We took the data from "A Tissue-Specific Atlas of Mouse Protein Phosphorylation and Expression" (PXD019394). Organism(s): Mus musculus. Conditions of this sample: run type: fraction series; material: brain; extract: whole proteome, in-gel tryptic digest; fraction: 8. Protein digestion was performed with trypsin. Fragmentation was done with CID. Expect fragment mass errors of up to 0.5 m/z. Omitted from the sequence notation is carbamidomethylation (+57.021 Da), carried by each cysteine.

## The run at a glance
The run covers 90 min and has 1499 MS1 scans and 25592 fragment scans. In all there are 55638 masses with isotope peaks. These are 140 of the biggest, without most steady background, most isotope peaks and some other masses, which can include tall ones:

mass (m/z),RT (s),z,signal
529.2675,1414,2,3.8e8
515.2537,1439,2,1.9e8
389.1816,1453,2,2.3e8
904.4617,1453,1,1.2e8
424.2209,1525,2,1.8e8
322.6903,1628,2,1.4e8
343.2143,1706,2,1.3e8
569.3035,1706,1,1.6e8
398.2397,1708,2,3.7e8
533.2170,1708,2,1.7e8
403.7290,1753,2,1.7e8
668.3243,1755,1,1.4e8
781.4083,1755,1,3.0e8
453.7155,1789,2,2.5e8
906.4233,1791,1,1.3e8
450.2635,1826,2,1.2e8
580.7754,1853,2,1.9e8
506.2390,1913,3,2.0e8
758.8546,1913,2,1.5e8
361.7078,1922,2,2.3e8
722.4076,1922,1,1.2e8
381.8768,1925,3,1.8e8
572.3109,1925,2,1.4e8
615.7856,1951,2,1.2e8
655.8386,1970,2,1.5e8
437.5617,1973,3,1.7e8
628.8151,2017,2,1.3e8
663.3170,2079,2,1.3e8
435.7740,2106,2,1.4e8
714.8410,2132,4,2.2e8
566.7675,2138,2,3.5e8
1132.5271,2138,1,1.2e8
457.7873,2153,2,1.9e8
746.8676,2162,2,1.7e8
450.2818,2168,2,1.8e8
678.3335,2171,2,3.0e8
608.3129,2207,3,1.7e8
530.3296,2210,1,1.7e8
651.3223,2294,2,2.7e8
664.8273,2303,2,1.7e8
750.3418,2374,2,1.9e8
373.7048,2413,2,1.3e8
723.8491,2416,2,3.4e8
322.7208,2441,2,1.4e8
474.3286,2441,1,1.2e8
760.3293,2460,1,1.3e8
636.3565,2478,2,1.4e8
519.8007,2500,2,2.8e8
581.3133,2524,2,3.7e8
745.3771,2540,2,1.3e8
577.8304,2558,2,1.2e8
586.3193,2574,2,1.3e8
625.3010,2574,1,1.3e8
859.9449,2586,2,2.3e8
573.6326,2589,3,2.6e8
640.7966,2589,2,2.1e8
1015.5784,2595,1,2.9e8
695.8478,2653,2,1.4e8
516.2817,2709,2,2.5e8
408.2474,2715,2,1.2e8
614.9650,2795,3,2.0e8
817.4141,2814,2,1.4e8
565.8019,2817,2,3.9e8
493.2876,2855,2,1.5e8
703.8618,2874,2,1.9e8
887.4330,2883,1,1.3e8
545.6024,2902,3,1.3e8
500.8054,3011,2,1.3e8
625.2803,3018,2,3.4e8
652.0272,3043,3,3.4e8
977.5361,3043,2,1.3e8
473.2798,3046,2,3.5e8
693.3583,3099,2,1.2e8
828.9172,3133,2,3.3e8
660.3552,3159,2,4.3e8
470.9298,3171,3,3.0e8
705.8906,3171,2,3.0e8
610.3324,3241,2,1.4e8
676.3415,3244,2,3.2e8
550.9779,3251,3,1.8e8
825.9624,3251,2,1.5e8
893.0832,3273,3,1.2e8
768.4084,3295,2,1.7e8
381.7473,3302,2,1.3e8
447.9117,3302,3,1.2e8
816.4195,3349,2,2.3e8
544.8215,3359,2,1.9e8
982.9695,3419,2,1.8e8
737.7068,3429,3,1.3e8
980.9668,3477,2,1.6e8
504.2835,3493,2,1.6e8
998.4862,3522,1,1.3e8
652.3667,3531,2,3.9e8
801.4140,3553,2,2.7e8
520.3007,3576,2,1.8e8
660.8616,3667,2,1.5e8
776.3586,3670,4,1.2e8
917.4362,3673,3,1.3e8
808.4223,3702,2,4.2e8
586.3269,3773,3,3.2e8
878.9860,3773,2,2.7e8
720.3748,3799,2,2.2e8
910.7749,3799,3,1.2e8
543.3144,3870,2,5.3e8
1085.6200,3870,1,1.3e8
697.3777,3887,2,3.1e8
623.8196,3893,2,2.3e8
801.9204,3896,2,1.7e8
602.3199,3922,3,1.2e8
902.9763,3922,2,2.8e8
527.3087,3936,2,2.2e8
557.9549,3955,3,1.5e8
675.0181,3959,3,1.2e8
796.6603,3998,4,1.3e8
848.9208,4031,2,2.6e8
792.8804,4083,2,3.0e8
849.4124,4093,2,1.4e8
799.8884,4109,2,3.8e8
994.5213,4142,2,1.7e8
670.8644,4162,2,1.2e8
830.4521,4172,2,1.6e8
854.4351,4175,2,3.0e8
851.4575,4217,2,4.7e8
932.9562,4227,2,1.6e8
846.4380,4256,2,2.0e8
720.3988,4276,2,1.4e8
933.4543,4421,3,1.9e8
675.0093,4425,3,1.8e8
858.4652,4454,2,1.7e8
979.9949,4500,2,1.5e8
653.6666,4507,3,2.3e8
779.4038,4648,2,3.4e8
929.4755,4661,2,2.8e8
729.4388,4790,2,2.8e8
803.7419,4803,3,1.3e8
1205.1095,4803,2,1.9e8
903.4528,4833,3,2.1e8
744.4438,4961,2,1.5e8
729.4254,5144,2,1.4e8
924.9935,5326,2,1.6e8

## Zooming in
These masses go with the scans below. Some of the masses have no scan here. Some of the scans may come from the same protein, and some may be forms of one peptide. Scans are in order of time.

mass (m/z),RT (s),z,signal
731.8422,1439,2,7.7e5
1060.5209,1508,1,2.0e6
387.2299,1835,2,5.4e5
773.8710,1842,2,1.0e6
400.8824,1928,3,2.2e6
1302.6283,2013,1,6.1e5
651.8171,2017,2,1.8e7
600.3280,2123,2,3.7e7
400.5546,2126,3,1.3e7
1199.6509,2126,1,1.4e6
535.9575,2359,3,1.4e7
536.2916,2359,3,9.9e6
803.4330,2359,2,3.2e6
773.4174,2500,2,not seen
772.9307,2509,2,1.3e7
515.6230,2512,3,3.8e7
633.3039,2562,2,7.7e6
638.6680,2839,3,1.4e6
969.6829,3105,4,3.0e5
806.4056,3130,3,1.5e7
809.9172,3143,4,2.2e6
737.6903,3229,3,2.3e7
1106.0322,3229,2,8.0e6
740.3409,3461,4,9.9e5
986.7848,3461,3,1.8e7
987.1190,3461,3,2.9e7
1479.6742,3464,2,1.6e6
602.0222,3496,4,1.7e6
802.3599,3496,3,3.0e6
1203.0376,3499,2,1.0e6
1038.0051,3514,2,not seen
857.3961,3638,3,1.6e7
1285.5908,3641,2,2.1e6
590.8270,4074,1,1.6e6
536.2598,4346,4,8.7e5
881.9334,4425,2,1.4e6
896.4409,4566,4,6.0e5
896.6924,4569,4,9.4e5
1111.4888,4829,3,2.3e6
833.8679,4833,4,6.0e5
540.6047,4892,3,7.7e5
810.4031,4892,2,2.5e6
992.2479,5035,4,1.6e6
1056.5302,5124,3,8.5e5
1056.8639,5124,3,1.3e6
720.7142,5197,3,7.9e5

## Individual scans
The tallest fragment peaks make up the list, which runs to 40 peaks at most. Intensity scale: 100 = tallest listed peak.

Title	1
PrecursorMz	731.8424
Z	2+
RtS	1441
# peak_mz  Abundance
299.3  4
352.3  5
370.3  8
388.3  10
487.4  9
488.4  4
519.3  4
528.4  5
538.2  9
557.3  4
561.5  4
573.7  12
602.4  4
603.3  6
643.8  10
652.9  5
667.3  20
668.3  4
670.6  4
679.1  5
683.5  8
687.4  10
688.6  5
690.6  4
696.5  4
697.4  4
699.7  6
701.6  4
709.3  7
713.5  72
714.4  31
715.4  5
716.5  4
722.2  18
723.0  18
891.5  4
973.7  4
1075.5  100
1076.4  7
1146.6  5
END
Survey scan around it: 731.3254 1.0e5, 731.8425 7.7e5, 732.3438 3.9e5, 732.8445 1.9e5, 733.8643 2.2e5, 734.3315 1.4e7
Peptide call: ASSAAPSGSGEAESVR
Confidence: very high, 99%
Protein: Pantothenate kinase 2, mitochondrial (Pank2, Q7M753)
Fragment matches:
561.5  y5
690.6  y6
891.5  y9
1075.5  y11
538.2  y11^2
1146.6  y12
573.7  y12^2
652.9  y14^2
696.5  y15^2
388.3  b5
643.8  y14-H2O^2
687.4  y15-H2O^2
299.3  b4-H2O
370.3  b5-H2O
723.0  precursor-H2O^2
1076.4  y11 iso1

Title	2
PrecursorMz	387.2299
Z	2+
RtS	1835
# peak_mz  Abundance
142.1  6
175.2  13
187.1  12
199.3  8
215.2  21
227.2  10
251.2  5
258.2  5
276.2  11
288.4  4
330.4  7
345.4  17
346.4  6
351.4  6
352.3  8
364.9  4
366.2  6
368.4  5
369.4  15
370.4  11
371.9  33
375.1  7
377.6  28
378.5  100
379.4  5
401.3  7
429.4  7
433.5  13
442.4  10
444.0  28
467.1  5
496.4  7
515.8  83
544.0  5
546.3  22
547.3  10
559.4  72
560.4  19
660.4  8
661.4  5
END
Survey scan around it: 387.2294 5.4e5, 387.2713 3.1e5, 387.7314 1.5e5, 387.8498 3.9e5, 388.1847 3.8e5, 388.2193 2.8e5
Peptide call: LTDVGIR
Confidence: very high, 99%
Protein: Long-chain specific acyl-CoA dehydrogenase, mitochondrial (Acadl, P51174) (or a close relative)
Fragment matches:
175.2  y1
288.4  y2
345.4  y3
559.4  y5
660.4  y6
215.2  b2
330.4  b3
429.4  b4
187.1  a2
401.3  a4
378.5  precursor-H2O^2
560.4  y5 iso1

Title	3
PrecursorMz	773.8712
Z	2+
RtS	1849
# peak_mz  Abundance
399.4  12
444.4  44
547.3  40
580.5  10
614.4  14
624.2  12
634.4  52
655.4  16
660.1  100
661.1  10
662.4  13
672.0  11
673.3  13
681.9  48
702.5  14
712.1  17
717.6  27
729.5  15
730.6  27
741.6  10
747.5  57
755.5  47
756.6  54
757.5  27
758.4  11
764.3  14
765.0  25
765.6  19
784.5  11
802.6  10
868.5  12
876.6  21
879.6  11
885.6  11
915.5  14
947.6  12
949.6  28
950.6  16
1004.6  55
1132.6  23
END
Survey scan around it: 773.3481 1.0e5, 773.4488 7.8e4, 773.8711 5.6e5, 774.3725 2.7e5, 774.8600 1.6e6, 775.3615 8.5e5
Peptide call: IN(+0.98)AANIATDDERDK
Confidence: moderate, 75%
Lower-ranked matches: other (very low, 25%)
Protein: Sodium/potassium-transporting ATPase subunit beta-2 (Atp1b2, P14231), if the peptide is right
Fragment matches:
547.3  y4
662.4  y5
949.6  y8
624.2  y11^2
660.1  y12^2
717.6  y13^2
885.6  b9
868.5  b9-NH3
765.0  precursor-H2O^2
950.6  y8 iso1

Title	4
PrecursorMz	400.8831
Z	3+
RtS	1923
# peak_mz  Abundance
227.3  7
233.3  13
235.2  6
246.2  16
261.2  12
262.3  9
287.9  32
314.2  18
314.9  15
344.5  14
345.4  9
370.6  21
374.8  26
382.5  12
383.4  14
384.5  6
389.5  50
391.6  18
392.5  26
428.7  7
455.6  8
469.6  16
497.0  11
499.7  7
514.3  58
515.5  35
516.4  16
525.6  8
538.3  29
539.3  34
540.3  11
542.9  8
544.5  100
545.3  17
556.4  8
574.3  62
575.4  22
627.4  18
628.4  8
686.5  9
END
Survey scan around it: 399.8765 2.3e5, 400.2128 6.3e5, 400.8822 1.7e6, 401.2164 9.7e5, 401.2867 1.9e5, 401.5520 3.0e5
Peptide call: REDLLNN(+0.98)VAR
Confidence: low, 40%
Lower-ranked matches: REDLLN(+0.98)NVAR (very low, 15%); other (low, 45%)
Protein: 4-aminobutyrate aminotransferase, mitochondrial (Abat, P61922), if the peptide is right
Fragment matches under the best match:
246.2  y2
574.3  y5
287.9  y5^2
344.5  y6^2
514.3  b4
627.4  b5
314.2  b5^2
428.7  b7^2
575.4  y5 iso1
628.4  b5 iso1

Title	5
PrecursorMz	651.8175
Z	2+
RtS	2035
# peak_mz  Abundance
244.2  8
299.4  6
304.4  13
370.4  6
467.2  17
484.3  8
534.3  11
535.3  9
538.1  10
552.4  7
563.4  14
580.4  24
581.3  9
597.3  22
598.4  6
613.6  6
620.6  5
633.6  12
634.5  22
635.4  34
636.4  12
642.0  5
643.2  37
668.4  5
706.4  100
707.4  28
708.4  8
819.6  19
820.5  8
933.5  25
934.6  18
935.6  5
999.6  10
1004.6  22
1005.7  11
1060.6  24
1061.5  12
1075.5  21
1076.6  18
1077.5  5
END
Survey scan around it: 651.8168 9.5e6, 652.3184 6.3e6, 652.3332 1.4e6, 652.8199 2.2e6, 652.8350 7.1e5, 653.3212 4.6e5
Peptide call: INAANIATDDER
Confidence: very high, 99%
Protein: Sodium/potassium-transporting ATPase subunit beta-2 (Atp1b2, P14231)
Fragment matches:
304.4  y2
534.3  y4
635.4  y5
706.4  y6
819.6  y7
933.5  y8
1004.6  y9
1075.5  y10
299.4  b3
370.4  b4
484.3  b5
597.3  b6
668.4  b7
999.6  b10
580.4  b6-NH3
467.2  b5-NH3 or y8^2
643.2  precursor-H2O^2
581.3  b6-NH3 iso1
598.4  b6 iso1
636.4  y5 iso1
707.4  y6 iso1
820.5  y7 iso1
934.6  y8 iso1
1005.7  y9 iso1
1076.6  y10 iso1

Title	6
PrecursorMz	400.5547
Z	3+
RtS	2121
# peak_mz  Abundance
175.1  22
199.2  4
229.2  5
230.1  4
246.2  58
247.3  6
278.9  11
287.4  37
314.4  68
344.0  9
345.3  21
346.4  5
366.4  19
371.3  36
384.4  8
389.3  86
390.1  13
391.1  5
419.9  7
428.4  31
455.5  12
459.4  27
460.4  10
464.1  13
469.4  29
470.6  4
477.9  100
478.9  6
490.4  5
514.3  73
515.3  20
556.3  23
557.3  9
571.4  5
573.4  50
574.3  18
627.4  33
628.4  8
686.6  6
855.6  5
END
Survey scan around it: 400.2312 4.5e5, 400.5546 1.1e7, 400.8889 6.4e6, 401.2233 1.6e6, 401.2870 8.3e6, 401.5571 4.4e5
Peptide call: REDLLNNVAR
Confidence: very high, 99%
Protein: 4-aminobutyrate aminotransferase, mitochondrial (Abat, P61922)
Fragment matches:
175.1  y1
246.2  y2
345.3  y3
459.4  y4
573.4  y5
287.4  y5^2
686.6  y6
344.0  y6^2
514.3  b4
627.4  b5
314.4  b5^2
371.3  b6^2
855.6  b7
428.4  b7^2
477.9  b8^2
229.2  y2-NH3
556.3  y5-NH3
460.4  y4 iso1
515.3  b4 iso1
557.3  y5-NH3 iso1
574.3  y5 iso1
628.4  b5 iso1

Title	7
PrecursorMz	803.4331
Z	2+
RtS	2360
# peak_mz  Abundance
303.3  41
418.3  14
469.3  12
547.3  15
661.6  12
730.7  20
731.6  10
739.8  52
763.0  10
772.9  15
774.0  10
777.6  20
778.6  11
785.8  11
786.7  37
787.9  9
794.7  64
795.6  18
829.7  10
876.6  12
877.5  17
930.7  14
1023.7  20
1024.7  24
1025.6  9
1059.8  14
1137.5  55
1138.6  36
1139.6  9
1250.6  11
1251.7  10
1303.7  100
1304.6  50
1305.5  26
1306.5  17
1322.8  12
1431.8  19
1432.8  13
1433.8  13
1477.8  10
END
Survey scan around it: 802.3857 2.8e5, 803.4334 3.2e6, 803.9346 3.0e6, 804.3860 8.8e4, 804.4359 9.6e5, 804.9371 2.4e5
Peptide call: KGVAINFVTEEDKR
Confidence: very high, 99%
Protein: Eukaryotic initiation factor 4A-II (Eif4a2, P10630)
Fragment matches:
303.3  y2
418.3  y3
547.3  y4
777.6  y6
876.6  y7
1023.7  y8
1137.5  y9
1250.6  y10
661.6  y11^2
1477.8  y13
739.8  y13^2
469.3  b5
829.7  b8
930.7  b9
1059.8  b10
1303.7  b12
1431.8  b13
730.7  b7 or y13-H2O^2
794.7  precursor-H2O^2
778.6  y6 iso1
1138.6  y9 iso1
1251.7  y10 iso1
1304.6  b12 iso1
1432.8  b13 iso1

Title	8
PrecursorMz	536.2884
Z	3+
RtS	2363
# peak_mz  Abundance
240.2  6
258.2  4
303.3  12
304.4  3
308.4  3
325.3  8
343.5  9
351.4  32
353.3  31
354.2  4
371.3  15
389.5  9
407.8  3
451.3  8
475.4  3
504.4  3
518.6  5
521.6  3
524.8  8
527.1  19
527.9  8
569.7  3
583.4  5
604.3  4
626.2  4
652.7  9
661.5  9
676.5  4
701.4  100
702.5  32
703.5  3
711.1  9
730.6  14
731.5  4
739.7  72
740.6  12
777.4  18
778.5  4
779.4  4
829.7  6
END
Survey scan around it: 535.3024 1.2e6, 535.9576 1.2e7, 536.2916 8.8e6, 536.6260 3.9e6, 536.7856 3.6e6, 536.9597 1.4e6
Peptide call: KGVAINFVTEEDKR as its M+1 isotope
Confidence: low, 50%
Lower-ranked matches: KGVAIN(+0.98)FVTEEDKR (very low, 25%); other (very low, 25%)
Protein: Eukaryotic initiation factor 4A-II (Eif4a2, P10630), if the peptide is right
Fragment matches under the best match:
303.3  y2
676.5  y5
777.4  y6
389.5  y6^2
661.5  y11^2
711.1  y12^2
739.7  y13^2
583.4  b6
730.6  b7
829.7  b8
451.3  b5-H2O
652.7  b12^2 or y11-H2O^2
731.5  b7 iso1
778.5  y6 iso1

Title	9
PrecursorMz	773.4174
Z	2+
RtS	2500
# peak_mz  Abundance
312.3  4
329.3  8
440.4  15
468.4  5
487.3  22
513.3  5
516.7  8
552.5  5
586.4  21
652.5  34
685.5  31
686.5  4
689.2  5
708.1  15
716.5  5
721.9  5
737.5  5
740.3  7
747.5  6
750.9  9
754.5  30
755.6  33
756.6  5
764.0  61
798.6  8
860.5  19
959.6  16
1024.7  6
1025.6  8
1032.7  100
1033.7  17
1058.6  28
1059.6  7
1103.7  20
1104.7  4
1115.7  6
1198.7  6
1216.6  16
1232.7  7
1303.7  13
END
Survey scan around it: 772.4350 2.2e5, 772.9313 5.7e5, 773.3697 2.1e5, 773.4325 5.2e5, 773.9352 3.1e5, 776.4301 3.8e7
Peptide call: LQAEAPHIVVGTPGR as its M+1 isotope
Confidence: high, 90%
Protein: Eukaryotic initiation factor 4A-II (Eif4a2, P10630)
Fragment matches:
329.3  y3
487.3  y5
586.4  y6
685.5  y7
798.6  y8
468.4  y9^2
1032.7  y10
516.7  y10^2
1103.7  y11
552.5  y11^2
1232.7  y12
1303.7  y13
652.5  y13^2
716.5  y14^2
513.3  b5
747.5  b7
860.5  b8
959.6  b9
1058.6  b10
1115.7  b11
1216.6  b12
312.3  y3-NH3
1198.7  b12-H2O
764.0  precursor-H2O^2
686.5  y7 iso1
1033.7  y10 iso1
1059.6  b10 iso1
1104.7  y11 iso1

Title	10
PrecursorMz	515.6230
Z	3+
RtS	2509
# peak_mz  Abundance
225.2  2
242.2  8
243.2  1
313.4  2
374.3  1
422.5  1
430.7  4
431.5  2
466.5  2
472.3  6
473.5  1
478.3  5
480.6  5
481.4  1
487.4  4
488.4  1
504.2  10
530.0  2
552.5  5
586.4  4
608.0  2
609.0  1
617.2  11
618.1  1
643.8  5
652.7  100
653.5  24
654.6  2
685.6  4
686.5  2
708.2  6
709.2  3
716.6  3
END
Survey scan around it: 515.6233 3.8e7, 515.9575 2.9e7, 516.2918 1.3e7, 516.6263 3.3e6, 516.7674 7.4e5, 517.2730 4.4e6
Peptide call: LQAEAPHIVVGTPGR
Confidence: very high, 99%
Protein: Eukaryotic initiation factor 4A-II (Eif4a2, P10630)
Fragment matches:
487.4  y5
586.4  y6
685.6  y7
552.5  y11^2
617.2  y12^2
652.7  y13^2
716.6  y14^2
242.2  b2
313.4  b3
480.6  b9^2
530.0  b10^2
225.2  b2-NH3
488.4  y5 iso1
686.5  y7 iso1

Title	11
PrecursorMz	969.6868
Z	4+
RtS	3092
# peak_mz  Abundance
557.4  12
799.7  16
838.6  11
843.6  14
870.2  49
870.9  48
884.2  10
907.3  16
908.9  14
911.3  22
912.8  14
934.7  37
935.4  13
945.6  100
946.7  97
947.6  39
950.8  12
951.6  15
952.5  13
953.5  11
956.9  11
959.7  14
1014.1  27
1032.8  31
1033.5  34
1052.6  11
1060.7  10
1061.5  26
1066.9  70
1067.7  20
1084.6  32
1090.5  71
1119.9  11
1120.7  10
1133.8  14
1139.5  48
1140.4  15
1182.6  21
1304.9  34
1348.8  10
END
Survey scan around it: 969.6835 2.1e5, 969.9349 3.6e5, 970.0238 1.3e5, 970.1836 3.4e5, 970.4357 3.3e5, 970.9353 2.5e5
Peptide call: MSLEFATGDSTQPN(+0.98)GGLSHTGTPKPPGVQM(+15.99)DQPCCR
Confidence: very low, 35%
Lower-ranked matches: MSLEFATGDSTQPNGGLSHTGTPKPPGVQM(+15.99)DQPCCR as its M+1 isotope (very low, 30%); other (very low, 35%)
Protein: Endophilin-A1 (Sh3gl2, Q62420), if the peptide is right
Fragment matches under the best match:
843.6  y14^2
799.7  y22^3
1304.9  y24^2
870.2  y24^3
1014.1  y28^3
1066.9  y30^3
1090.5  y31^3
1139.5  y32^3
838.6  b25^3
870.9  b26^3

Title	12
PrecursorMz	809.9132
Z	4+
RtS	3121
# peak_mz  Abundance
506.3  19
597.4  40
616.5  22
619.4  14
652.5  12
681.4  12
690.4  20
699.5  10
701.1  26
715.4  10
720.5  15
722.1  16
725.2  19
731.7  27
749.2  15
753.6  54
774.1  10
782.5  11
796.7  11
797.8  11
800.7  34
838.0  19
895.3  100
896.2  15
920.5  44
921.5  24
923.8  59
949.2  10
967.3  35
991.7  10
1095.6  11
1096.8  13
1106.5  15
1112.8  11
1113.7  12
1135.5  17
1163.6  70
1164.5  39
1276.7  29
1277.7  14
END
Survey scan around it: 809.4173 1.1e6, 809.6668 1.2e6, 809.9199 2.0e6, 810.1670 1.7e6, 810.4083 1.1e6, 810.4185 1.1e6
Peptide call: VALAGGPCPPASGPASGPVSGPPVERPPLATDEK as its M+1 isotope
Confidence: very low, 30%
Lower-ranked matches: other (moderate, 70%)
Protein: F-box/LRR-repeat protein 16 (Fbxl16, A2RT62), if the peptide is right
Fragment matches:
753.6  y14^2
895.3  y17^2
597.4  y17^3
923.8  y18^2
967.3  y19^2
749.2  y23^3
920.5  b10
1135.5  b13
715.4  b17-H2O^2
991.7  b23^2 or b11
921.5  b10 iso1

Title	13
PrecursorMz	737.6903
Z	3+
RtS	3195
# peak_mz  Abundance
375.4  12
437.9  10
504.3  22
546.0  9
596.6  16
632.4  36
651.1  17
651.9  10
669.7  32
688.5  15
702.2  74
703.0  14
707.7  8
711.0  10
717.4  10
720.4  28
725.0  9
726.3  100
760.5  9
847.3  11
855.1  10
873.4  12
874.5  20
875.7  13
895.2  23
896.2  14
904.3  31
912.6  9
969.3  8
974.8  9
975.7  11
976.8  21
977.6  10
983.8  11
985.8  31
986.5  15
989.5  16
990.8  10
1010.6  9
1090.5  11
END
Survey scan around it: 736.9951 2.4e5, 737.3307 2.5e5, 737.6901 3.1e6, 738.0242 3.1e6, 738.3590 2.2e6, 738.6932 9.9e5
Peptide call: LKYPLEEFTTDNQQEEAR
Confidence: very high, 99%
Protein: 4-aminobutyrate aminotransferase, mitochondrial (Abat, P61922)
Fragment matches:
375.4  y3
504.3  y4
632.4  y5
760.5  y6
874.5  y7
989.5  y8
1090.5  y9
546.0  y9^2
596.6  y10^2
904.3  y15^2
985.8  y16^2
726.3  b12^2
983.8  b16^2
895.2  y15-H2O^2
717.4  b12-H2O^2
669.7  b11^2 or y11^2
875.7  y7 iso1

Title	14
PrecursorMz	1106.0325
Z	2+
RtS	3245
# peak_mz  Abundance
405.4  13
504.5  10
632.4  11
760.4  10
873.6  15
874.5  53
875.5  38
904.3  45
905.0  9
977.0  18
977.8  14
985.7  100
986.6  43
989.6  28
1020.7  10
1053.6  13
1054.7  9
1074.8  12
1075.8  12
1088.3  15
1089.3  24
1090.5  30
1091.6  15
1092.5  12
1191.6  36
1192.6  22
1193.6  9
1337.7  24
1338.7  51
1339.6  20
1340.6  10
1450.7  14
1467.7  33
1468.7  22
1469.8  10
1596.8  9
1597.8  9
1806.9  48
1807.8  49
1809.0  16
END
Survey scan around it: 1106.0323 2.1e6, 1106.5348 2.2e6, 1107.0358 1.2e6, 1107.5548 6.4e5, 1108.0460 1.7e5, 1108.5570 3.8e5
The same neutral mass as scan 13, at another charge. The peaks in common include that scan's y4, y5, y6, y7, y8, y9, y15^2 and y16^2.
Peptide call: LKYPLEEFTTDNQQEEAR
Confidence: very high, 99%
Protein: 4-aminobutyrate aminotransferase, mitochondrial (Abat, P61922)
Fragment matches:
504.5  y4
632.4  y5
760.4  y6
874.5  y7
989.6  y8
1090.5  y9
1191.6  y10
1338.7  y11
1467.7  y12
1596.8  y13
1806.9  y15
904.3  y15^2
985.7  y16^2
405.4  b3
873.6  b7
1020.7  b8
1337.7  b11
1450.7  y12-NH3
875.5  y7 iso1
1091.6  y9 iso1
1192.6  y10 iso1
1339.6  y11 iso1
1468.7  y12 iso1
1597.8  y13 iso1
1807.8  y15 iso1

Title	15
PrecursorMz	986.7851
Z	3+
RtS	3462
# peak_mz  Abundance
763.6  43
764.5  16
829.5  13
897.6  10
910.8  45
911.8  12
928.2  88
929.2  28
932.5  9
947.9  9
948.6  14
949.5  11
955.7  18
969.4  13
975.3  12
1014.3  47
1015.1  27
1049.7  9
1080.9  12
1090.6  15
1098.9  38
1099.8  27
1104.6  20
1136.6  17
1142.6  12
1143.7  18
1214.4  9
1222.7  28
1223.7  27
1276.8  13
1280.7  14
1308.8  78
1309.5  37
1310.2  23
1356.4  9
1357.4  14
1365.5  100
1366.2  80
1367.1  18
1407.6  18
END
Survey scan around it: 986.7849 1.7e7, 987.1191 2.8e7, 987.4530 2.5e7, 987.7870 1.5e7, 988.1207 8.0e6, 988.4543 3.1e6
Peptide call: TQLGDCSGIGDPTHYGYSTGQPCVFIK
Confidence: high, 90%
Protein: Sodium/potassium-transporting ATPase subunit beta-2 (Atp1b2, P14231)
Fragment matches:
763.6  y6
948.6  y8
1049.7  y9
1136.6  y10
928.2  y16^2
1014.3  y18^2
1142.6  y21^2
1222.7  y22^2
1308.8  y24^2
1365.5  y25^2
910.8  y25^3
932.5  b9
1104.6  b11
955.7  b18^2
1276.8  b24^2
1098.9  b21^2 or y20^2
764.5  y6 iso1

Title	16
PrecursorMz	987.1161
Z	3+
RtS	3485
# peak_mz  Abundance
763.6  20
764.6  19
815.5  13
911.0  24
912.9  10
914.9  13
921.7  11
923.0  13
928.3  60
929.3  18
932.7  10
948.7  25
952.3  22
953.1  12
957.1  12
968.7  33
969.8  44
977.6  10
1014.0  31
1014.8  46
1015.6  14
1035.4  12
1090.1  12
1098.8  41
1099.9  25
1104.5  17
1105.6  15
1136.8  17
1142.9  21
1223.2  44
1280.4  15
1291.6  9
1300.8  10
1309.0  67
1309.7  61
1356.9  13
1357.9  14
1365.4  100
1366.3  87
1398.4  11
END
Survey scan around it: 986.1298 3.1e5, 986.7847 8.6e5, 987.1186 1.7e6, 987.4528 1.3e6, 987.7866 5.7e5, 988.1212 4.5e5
Peptide call: TQLGDCSGIGDPTHYGYSTGQ(+0.98)PCVFIK
Confidence: very low, 25%
Lower-ranked matches: TQLGDCSGIGDPTHYGYSTGQPCVFIK as its M+1 isotope (very low, 15%); other (low, 60%)
Protein: Sodium/potassium-transporting ATPase subunit beta-2 (Atp1b2, P14231), if the peptide is right
Fragment matches under the best match:
763.6  y6
1300.8  y11
1357.9  y12
928.3  y16^2
1014.8  y18^2
1223.2  y22^2
1309.0  y24^2
911.0  y25^3
1104.5  b11
1090.1  b21-H2O^2
1398.4  b26-H2O^2
932.7  b9 or y8-NH3
1105.6  b11 iso1

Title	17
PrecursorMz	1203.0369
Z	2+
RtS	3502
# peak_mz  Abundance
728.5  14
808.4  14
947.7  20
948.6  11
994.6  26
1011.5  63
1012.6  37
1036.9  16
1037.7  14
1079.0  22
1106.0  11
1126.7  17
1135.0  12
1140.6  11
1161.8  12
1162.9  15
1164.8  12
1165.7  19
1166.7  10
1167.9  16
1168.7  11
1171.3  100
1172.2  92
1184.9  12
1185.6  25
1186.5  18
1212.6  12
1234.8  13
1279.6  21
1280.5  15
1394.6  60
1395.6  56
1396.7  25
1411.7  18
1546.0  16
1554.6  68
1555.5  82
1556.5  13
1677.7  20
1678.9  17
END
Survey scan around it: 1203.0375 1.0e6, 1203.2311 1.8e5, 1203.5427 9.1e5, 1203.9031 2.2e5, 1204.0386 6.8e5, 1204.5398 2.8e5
Peptide call: FWAHEHWGLDDPADVM(+15.99)TFSK
Confidence: high, 90%
Protein: 4-aminobutyrate aminotransferase, mitochondrial (Abat, P61922)
Fragment matches:
728.5  y6
1011.5  y9
1126.7  y10
1411.7  y13
808.4  b6
994.6  b7
1279.6  b10
1394.6  b11
1677.7  b14
1012.6  y9 iso1
1280.5  b10 iso1
1395.6  b11 iso1
1678.9  b14 iso1

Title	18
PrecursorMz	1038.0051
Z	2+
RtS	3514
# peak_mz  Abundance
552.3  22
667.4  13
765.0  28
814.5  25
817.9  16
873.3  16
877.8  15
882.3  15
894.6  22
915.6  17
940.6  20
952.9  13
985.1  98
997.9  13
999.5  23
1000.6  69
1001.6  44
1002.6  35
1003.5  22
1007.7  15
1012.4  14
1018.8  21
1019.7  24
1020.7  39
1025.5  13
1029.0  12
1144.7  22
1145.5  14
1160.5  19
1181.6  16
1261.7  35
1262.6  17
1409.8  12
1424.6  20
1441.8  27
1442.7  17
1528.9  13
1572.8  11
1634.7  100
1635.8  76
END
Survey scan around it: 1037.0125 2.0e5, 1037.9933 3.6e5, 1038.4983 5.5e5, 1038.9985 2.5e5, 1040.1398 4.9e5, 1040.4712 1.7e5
Peptide call: GIAAQPLYTGYCNYENKI
Confidence: high, 90%
Fragment matches:
940.6  y7
1160.5  y9
1261.7  y10
1424.6  y11
1634.7  y13
817.9  y13^2
882.3  y14^2
952.9  y16^2
814.5  b8
915.6  b9
1409.8  b13
1572.8  b14
1000.6  y17-H2O^2
1029.0  precursor-H2O^2
1262.6  y10 iso1
1635.8  y13 iso1

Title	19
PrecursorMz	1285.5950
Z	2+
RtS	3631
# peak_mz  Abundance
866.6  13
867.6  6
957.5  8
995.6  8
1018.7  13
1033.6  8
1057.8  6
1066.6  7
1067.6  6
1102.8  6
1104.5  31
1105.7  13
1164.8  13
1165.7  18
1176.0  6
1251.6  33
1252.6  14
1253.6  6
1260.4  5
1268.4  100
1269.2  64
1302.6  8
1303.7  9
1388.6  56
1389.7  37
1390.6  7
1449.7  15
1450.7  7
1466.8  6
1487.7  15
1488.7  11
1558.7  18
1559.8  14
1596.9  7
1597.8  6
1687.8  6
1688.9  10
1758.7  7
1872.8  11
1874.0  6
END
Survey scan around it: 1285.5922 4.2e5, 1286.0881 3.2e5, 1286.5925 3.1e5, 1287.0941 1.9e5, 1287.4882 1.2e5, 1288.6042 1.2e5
Peptide call: QLNTIQNAEAVHFFCNYEESR
Confidence: very high, 99%
Protein: 4-aminobutyrate aminotransferase, mitochondrial (Abat, P61922)
Fragment matches:
957.5  y7
1104.5  y8
1251.6  y9
1388.6  y10
1487.7  y11
1558.7  y12
1687.8  y13
1758.7  y14
1872.8  y15
1466.8  b13
866.6  b8-NH3
995.6  b9-NH3
1066.6  b10-NH3
1165.7  b11-NH3
1302.6  b12-NH3
1449.7  b13-NH3
1596.9  b14-NH3
1164.8  b11-H2O or y19^2
867.6  b8-NH3 iso1
1105.7  y8 iso1
1252.6  y9 iso1
1389.7  y10 iso1
1450.7  b13-NH3 iso1
1488.7  y11 iso1
1559.8  y12 iso1
1597.8  b14-NH3 iso1
1874.0  y15 iso1

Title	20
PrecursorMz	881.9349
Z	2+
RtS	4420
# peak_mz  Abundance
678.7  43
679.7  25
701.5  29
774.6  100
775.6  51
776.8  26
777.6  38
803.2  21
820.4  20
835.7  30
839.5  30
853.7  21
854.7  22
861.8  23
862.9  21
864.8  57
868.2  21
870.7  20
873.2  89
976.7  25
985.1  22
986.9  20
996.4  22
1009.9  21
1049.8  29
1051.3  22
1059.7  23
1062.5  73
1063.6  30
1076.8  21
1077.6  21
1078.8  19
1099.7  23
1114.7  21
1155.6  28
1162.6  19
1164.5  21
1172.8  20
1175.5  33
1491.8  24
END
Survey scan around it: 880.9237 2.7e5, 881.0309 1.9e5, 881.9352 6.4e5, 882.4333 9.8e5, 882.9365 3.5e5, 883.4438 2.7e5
Peptide call: no confident match

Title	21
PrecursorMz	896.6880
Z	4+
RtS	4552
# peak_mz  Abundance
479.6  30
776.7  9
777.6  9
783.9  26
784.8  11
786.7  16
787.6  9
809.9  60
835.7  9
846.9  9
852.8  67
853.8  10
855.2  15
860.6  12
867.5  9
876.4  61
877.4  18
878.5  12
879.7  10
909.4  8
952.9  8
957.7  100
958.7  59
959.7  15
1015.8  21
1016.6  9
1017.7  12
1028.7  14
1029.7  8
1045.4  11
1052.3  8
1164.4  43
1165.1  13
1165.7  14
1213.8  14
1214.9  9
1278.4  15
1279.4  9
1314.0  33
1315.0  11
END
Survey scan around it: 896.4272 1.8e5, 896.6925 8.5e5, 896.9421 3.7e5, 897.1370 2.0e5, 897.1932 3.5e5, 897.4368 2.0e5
Peptide call: ISVDDALQHPYIN(+0.98)VWYDPAEVEAPPPQIYDK
Confidence: low, 45%
Lower-ranked matches: ISVDDALQ(+0.98)HPYINVWYDPAEVEAPPPQIYDK (very low, 25%); ISVDDALQHPYINVWYDPAEVEAPPPQIYDK as its M+1 isotope (very low, 5%); other (very low, 25%)
Protein: Mitogen-activated protein kinase 10 (Mapk10, Q61831), if the peptide is right
Fragment matches under the best match:
860.6  y7
957.7  y8
479.6  y8^2
1028.7  y9
777.6  y14^2
1314.0  b23^2
909.4  y23-NH3^3
1164.4  b20^2 or y20-H2O^2
1029.7  y9 iso1

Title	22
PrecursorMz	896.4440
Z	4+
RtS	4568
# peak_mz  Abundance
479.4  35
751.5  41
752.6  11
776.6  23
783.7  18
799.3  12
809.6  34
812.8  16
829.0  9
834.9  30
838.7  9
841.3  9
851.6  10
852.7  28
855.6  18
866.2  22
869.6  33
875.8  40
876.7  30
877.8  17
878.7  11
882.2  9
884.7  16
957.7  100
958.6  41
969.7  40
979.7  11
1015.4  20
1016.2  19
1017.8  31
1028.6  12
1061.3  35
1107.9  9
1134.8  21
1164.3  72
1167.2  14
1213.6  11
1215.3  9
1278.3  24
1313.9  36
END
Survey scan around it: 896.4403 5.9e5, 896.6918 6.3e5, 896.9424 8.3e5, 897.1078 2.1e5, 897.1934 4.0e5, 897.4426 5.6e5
Peptide call: ISVDDALQHPYINVWYDPAEVEAPPPQIYDK
Confidence: high, 90%
Protein: Mitogen-activated protein kinase 10 (Mapk10, Q61831)
Fragment matches:
957.7  y8
479.4  y8^2
1028.6  y9
834.9  y15^2
783.7  b14^2
1015.4  b17^2
1164.3  b20^2
1213.6  b21^2
1278.3  b22^2
1313.9  b23^2
958.6  y8 iso1

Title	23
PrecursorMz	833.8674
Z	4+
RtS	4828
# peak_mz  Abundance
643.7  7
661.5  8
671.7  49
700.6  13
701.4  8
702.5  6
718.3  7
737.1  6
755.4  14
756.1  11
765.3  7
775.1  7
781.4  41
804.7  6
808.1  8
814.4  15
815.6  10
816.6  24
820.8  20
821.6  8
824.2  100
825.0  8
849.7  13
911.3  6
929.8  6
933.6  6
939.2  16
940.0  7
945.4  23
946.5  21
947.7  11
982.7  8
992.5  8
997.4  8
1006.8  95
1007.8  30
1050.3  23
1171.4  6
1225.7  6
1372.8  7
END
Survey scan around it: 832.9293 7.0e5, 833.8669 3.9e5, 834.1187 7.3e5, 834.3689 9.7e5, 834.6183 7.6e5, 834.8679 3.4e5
Peptide call: EELETCMVNQSPGCPDYSILSFMGAFHGR
Confidence: high, 90%
Protein: 4-aminobutyrate aminotransferase, mitochondrial (Abat, P61922)
Fragment matches:
849.7  y15^2
1006.8  y18^2
671.7  y18^3
1050.3  y19^2
700.6  y19^3
781.4  y21^3
814.4  y22^3
911.3  y24^3

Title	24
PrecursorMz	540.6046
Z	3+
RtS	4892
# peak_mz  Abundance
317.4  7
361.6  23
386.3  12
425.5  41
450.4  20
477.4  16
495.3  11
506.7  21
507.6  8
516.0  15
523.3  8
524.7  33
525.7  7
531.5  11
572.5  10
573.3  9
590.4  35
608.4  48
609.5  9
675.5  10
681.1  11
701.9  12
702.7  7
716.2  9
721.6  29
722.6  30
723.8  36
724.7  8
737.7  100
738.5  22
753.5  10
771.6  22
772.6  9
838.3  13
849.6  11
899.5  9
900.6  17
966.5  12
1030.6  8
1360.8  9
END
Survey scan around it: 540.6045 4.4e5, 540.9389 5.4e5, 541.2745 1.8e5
Peptide call: MSYLLYQMLCGIK
Confidence: very high, 99%
Protein: Mitogen-activated protein kinase 10 (Mapk10, Q61831) (or a close relative)
Fragment matches:
317.4  y3
477.4  y4
590.4  y5
721.6  y6
361.6  y6^2
849.6  y7
425.5  y7^2
495.3  b4
608.4  b5
771.6  b6
386.3  b6^2
899.5  b7
450.4  b7^2
1030.6  b8
516.0  b8^2
1360.8  b11
681.1  b11^2
737.7  b12^2
753.5  b6-H2O
506.7  y8^2 or b8-H2O^2
572.5  b9^2 or y5-H2O
609.5  b5 iso1
772.6  b6 iso1

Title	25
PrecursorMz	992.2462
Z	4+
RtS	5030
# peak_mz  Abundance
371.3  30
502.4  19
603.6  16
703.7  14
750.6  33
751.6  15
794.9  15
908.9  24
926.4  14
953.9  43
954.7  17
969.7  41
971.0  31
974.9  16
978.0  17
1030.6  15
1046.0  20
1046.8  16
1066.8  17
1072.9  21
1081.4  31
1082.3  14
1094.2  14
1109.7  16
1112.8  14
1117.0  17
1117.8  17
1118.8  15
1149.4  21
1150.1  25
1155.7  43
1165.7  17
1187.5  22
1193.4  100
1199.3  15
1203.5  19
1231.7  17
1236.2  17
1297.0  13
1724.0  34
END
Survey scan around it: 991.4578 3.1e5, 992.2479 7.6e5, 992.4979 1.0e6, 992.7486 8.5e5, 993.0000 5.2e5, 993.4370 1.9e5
Peptide call: IQLVSSTPHELSISISN(+0.98)VALADEGEYTCSIFTMPVR
Confidence: very low, 30%
Lower-ranked matches: IQ(+0.98)LVSSTPHELSISISNVALADEGEYTCSIFTMPVR (very low, 25%); IQLVSSTPHELSISISNVALADEGEYTCSIFTMPVR as its M+1 isotope (very low, 15%); other (very low, 30%)
Protein: Cell adhesion molecule 3 (Cadm3, Q99N28), if the peptide is right
Fragment matches under the best match:
371.3  y3
502.4  y4
750.6  y6
1030.6  y18^2
703.7  b13^2
953.9  b18^2
1046.0  b20^2
1081.4  b21^2
1203.5  b23^2
1297.0  b25^2
1072.9  b21-H2O^2
1724.0  b32-H2O^2
603.6  y5 or b11^2
751.6  y6 iso1

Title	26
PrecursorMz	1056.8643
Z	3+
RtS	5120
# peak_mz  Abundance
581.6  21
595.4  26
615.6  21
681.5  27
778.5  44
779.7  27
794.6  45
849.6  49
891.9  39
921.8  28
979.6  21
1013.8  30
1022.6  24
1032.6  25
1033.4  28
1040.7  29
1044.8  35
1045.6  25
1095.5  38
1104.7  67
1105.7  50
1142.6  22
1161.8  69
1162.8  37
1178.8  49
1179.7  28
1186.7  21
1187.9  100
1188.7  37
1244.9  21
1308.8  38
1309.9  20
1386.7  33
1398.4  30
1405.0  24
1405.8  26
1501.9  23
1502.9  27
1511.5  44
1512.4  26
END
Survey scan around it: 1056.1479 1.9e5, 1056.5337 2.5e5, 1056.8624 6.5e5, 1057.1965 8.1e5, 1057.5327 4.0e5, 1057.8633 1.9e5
Peptide call: INNPELLGQYMIDAGTEFGPGTAYGNALIK as its M+1 isotope
Confidence: high, 85%
Lower-ranked matches: other (very low, 15%)
Protein: Endophilin-B1 (Sh3glb1, Q9JK48)
Fragment matches:
615.6  y6
778.5  y7
849.6  y8
1104.7  y11
1161.8  y12
581.6  y12^2
1308.8  y13
891.9  y18^2
1013.8  y20^2
1095.5  y21^2
1187.9  y23^2
681.5  b6
794.6  b7
979.6  b9
1142.6  b10
1386.7  b12
1501.9  b13
1032.6  b19^2
1398.4  b27^2
1511.5  b29^2
1405.0  y27-H2O^2
921.8  b17-H2O^2
1186.7  b23-H2O^2
779.7  y7 iso1
1105.7  y11 iso1
1162.8  y12 iso1
1309.9  y13 iso1

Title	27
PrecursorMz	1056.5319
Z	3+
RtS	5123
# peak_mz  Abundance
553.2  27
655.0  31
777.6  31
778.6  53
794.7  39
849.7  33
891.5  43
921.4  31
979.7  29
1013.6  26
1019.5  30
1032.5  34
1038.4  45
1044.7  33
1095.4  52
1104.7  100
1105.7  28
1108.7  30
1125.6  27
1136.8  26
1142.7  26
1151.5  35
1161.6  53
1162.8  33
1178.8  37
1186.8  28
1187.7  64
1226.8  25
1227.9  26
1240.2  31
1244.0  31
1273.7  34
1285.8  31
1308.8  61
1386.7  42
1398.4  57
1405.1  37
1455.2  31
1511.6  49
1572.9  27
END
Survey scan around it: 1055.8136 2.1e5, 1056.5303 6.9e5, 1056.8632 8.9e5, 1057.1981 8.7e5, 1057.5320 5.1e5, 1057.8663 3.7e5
Peptide call: INNPELLGQYMIDAGTEFGPGTAYGNALIK
Confidence: high, 90%
Protein: Endophilin-B1 (Sh3glb1, Q9JK48)
Fragment matches:
778.6  y7
849.7  y8
1104.7  y11
553.2  y11^2
1161.6  y12
1308.8  y13
655.0  y13^2
891.5  y18^2
1013.6  y20^2
1095.4  y21^2
1187.7  y23^2
1244.0  y24^2
794.7  b7
979.7  b9
1142.7  b10
1273.7  b11
1386.7  b12
1572.9  b14
1032.5  b19^2
1398.4  b27^2
1511.6  b29^2
1125.6  b10-NH3
1186.8  b23-H2O^2
1105.7  y11 iso1
1162.8  y12 iso1

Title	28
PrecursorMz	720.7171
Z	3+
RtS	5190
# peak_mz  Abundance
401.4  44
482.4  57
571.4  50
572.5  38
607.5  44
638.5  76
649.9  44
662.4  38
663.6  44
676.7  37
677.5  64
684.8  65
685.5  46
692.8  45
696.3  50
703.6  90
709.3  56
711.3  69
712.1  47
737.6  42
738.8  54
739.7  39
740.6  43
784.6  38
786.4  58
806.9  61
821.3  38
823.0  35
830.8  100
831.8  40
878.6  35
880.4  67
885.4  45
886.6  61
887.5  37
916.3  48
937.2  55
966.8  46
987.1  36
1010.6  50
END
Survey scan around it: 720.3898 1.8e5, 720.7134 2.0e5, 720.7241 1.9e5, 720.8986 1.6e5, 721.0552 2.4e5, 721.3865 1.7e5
Peptide call: DLTAVSNNAGVDN(+0.98)FGLGLLLR
Confidence: very low, 30%
Lower-ranked matches: DLTAVSN(+0.98)NAGVDNFGLGLLLR (very low, 15%); DLTAVSNN(+0.98)AGVDNFGLGLLLR (very low, 15%); other (low, 40%)
Protein: Succinyl-CoA:3-ketoacid coenzyme A transferase 1, mitochondrial (Oxct1, Q9D0K2), if the peptide is right
Fragment matches under the best match:
571.4  y5
684.8  y6
916.3  y18^2
966.8  y19^2
886.6  b9
738.8  b15^2
937.2  b19^2
401.4  y3 or b4
880.4  b18^2 or y17^2
887.5  b9 iso1

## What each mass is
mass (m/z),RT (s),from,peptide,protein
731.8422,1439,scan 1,ASSAAPSGSGEAESVR,Pank2
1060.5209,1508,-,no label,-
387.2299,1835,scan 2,LTDVGIR,Acadl (or a close relative)
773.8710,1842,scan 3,IN(+0.98)AANIATDDERDK (uncertain),"Atp1b2, if the peptide is right"
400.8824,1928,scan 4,REDLLNN(+0.98)VAR (only a guess),"Abat, if the peptide is right"
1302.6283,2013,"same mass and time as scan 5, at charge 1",INAANIATDDER,Atp1b2
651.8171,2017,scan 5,INAANIATDDER,Atp1b2
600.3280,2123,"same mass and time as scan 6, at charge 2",REDLLNNVAR,Abat
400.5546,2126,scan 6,REDLLNNVAR,Abat
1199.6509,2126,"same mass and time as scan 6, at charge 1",REDLLNNVAR,Abat
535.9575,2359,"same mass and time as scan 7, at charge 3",KGVAINFVTEEDKR,Eif4a2
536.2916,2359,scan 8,KGVAINFVTEEDKR as its M+1 isotope (only a guess),"Eif4a2, if the peptide is right"
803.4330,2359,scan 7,KGVAINFVTEEDKR,Eif4a2
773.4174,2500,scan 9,LQAEAPHIVVGTPGR as its M+1 isotope,Eif4a2
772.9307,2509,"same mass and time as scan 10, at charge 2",LQAEAPHIVVGTPGR,Eif4a2
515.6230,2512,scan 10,LQAEAPHIVVGTPGR,Eif4a2
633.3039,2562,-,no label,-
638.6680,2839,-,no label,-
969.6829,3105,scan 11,MSLEFATGDSTQPN(+0.98)GGLSHTGTPKPPGVQM(+15.99)DQPCCR (only a guess),"Sh3gl2, if the peptide is right"
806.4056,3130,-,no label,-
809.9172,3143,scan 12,VALAGGPCPPASGPASGPVSGPPVERPPLATDEK as its M+1 isotope (only a guess),"Fbxl16, if the peptide is right"
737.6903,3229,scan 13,LKYPLEEFTTDNQQEEAR,Abat
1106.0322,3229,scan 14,LKYPLEEFTTDNQQEEAR,Abat
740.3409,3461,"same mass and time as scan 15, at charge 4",TQLGDCSGIGDPTHYGYSTGQPCVFIK,Atp1b2
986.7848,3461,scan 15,TQLGDCSGIGDPTHYGYSTGQPCVFIK,Atp1b2
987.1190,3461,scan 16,TQLGDCSGIGDPTHYGYSTGQ(+0.98)PCVFIK (only a guess),"Atp1b2, if the peptide is right"
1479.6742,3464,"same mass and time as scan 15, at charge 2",TQLGDCSGIGDPTHYGYSTGQPCVFIK,Atp1b2
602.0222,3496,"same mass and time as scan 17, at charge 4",FWAHEHWGLDDPADVM(+15.99)TFSK,Abat
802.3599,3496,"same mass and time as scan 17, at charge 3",FWAHEHWGLDDPADVM(+15.99)TFSK,Abat
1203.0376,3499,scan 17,FWAHEHWGLDDPADVM(+15.99)TFSK,Abat
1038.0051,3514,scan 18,GIAAQPLYTGYCNYENKI,-
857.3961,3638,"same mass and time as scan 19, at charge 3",QLNTIQNAEAVHFFCNYEESR,Abat
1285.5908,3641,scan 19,QLNTIQNAEAVHFFCNYEESR,Abat
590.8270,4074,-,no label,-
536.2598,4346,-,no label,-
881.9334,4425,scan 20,no label,-
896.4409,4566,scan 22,ISVDDALQHPYINVWYDPAEVEAPPPQIYDK,Mapk10
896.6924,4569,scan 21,ISVDDALQHPYIN(+0.98)VWYDPAEVEAPPPQIYDK (only a guess),"Mapk10, if the peptide is right"
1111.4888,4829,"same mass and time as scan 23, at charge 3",EELETCMVNQSPGCPDYSILSFMGAFHGR,Abat
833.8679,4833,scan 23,EELETCMVNQSPGCPDYSILSFMGAFHGR,Abat
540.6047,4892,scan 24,MSYLLYQMLCGIK,Mapk10 (or a close relative)
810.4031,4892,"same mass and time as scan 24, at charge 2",MSYLLYQMLCGIK,Mapk10 (or a close relative)
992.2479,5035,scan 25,IQLVSSTPHELSISISN(+0.98)VALADEGEYTCSIFTMPVR (only a guess),"Cadm3, if the peptide is right"
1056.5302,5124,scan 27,INNPELLGQYMIDAGTEFGPGTAYGNALIK,Sh3glb1
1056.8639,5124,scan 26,INNPELLGQYMIDAGTEFGPGTAYGNALIK as its M+1 isotope,Sh3glb1
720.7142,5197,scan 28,DLTAVSNNAGVDN(+0.98)FGLGLLLR (only a guess),"Oxct1, if the peptide is right"

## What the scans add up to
- Scans 5 and 15: 2 peptides of Sodium/potassium-transporting ATPase subunit beta-2 (Atp1b2, P14231). These scans cover residues 155-181 and 263-274 of its 290 residues. Scans 3 and 16 may belong here too.
- Scans 6, 13, 14, 17, 19 and 23: 5 peptides of 4-aminobutyrate aminotransferase, mitochondrial (Abat, P61922). These scans cover residues 61-81, 192-220, 251-268, 338-357 and 401-410 of its 500 residues. Scan 4 may belong here too.
- Scans 7, 9 and 10: 2 peptides of Eukaryotic initiation factor 4A-II (Eif4a2, P10630). These scans cover residues 148-162 and 370-383 of its 407 residues. Scan 8 may belong here too.
- Scans 22 and 24: 2 peptides of Mitogen-activated protein kinase 10 (Mapk10, Q61831). These scans cover residues 166-178 and 348-378 of its 464 residues. 1 of the peptides could also come from a close relative. Scan 21 may belong here too.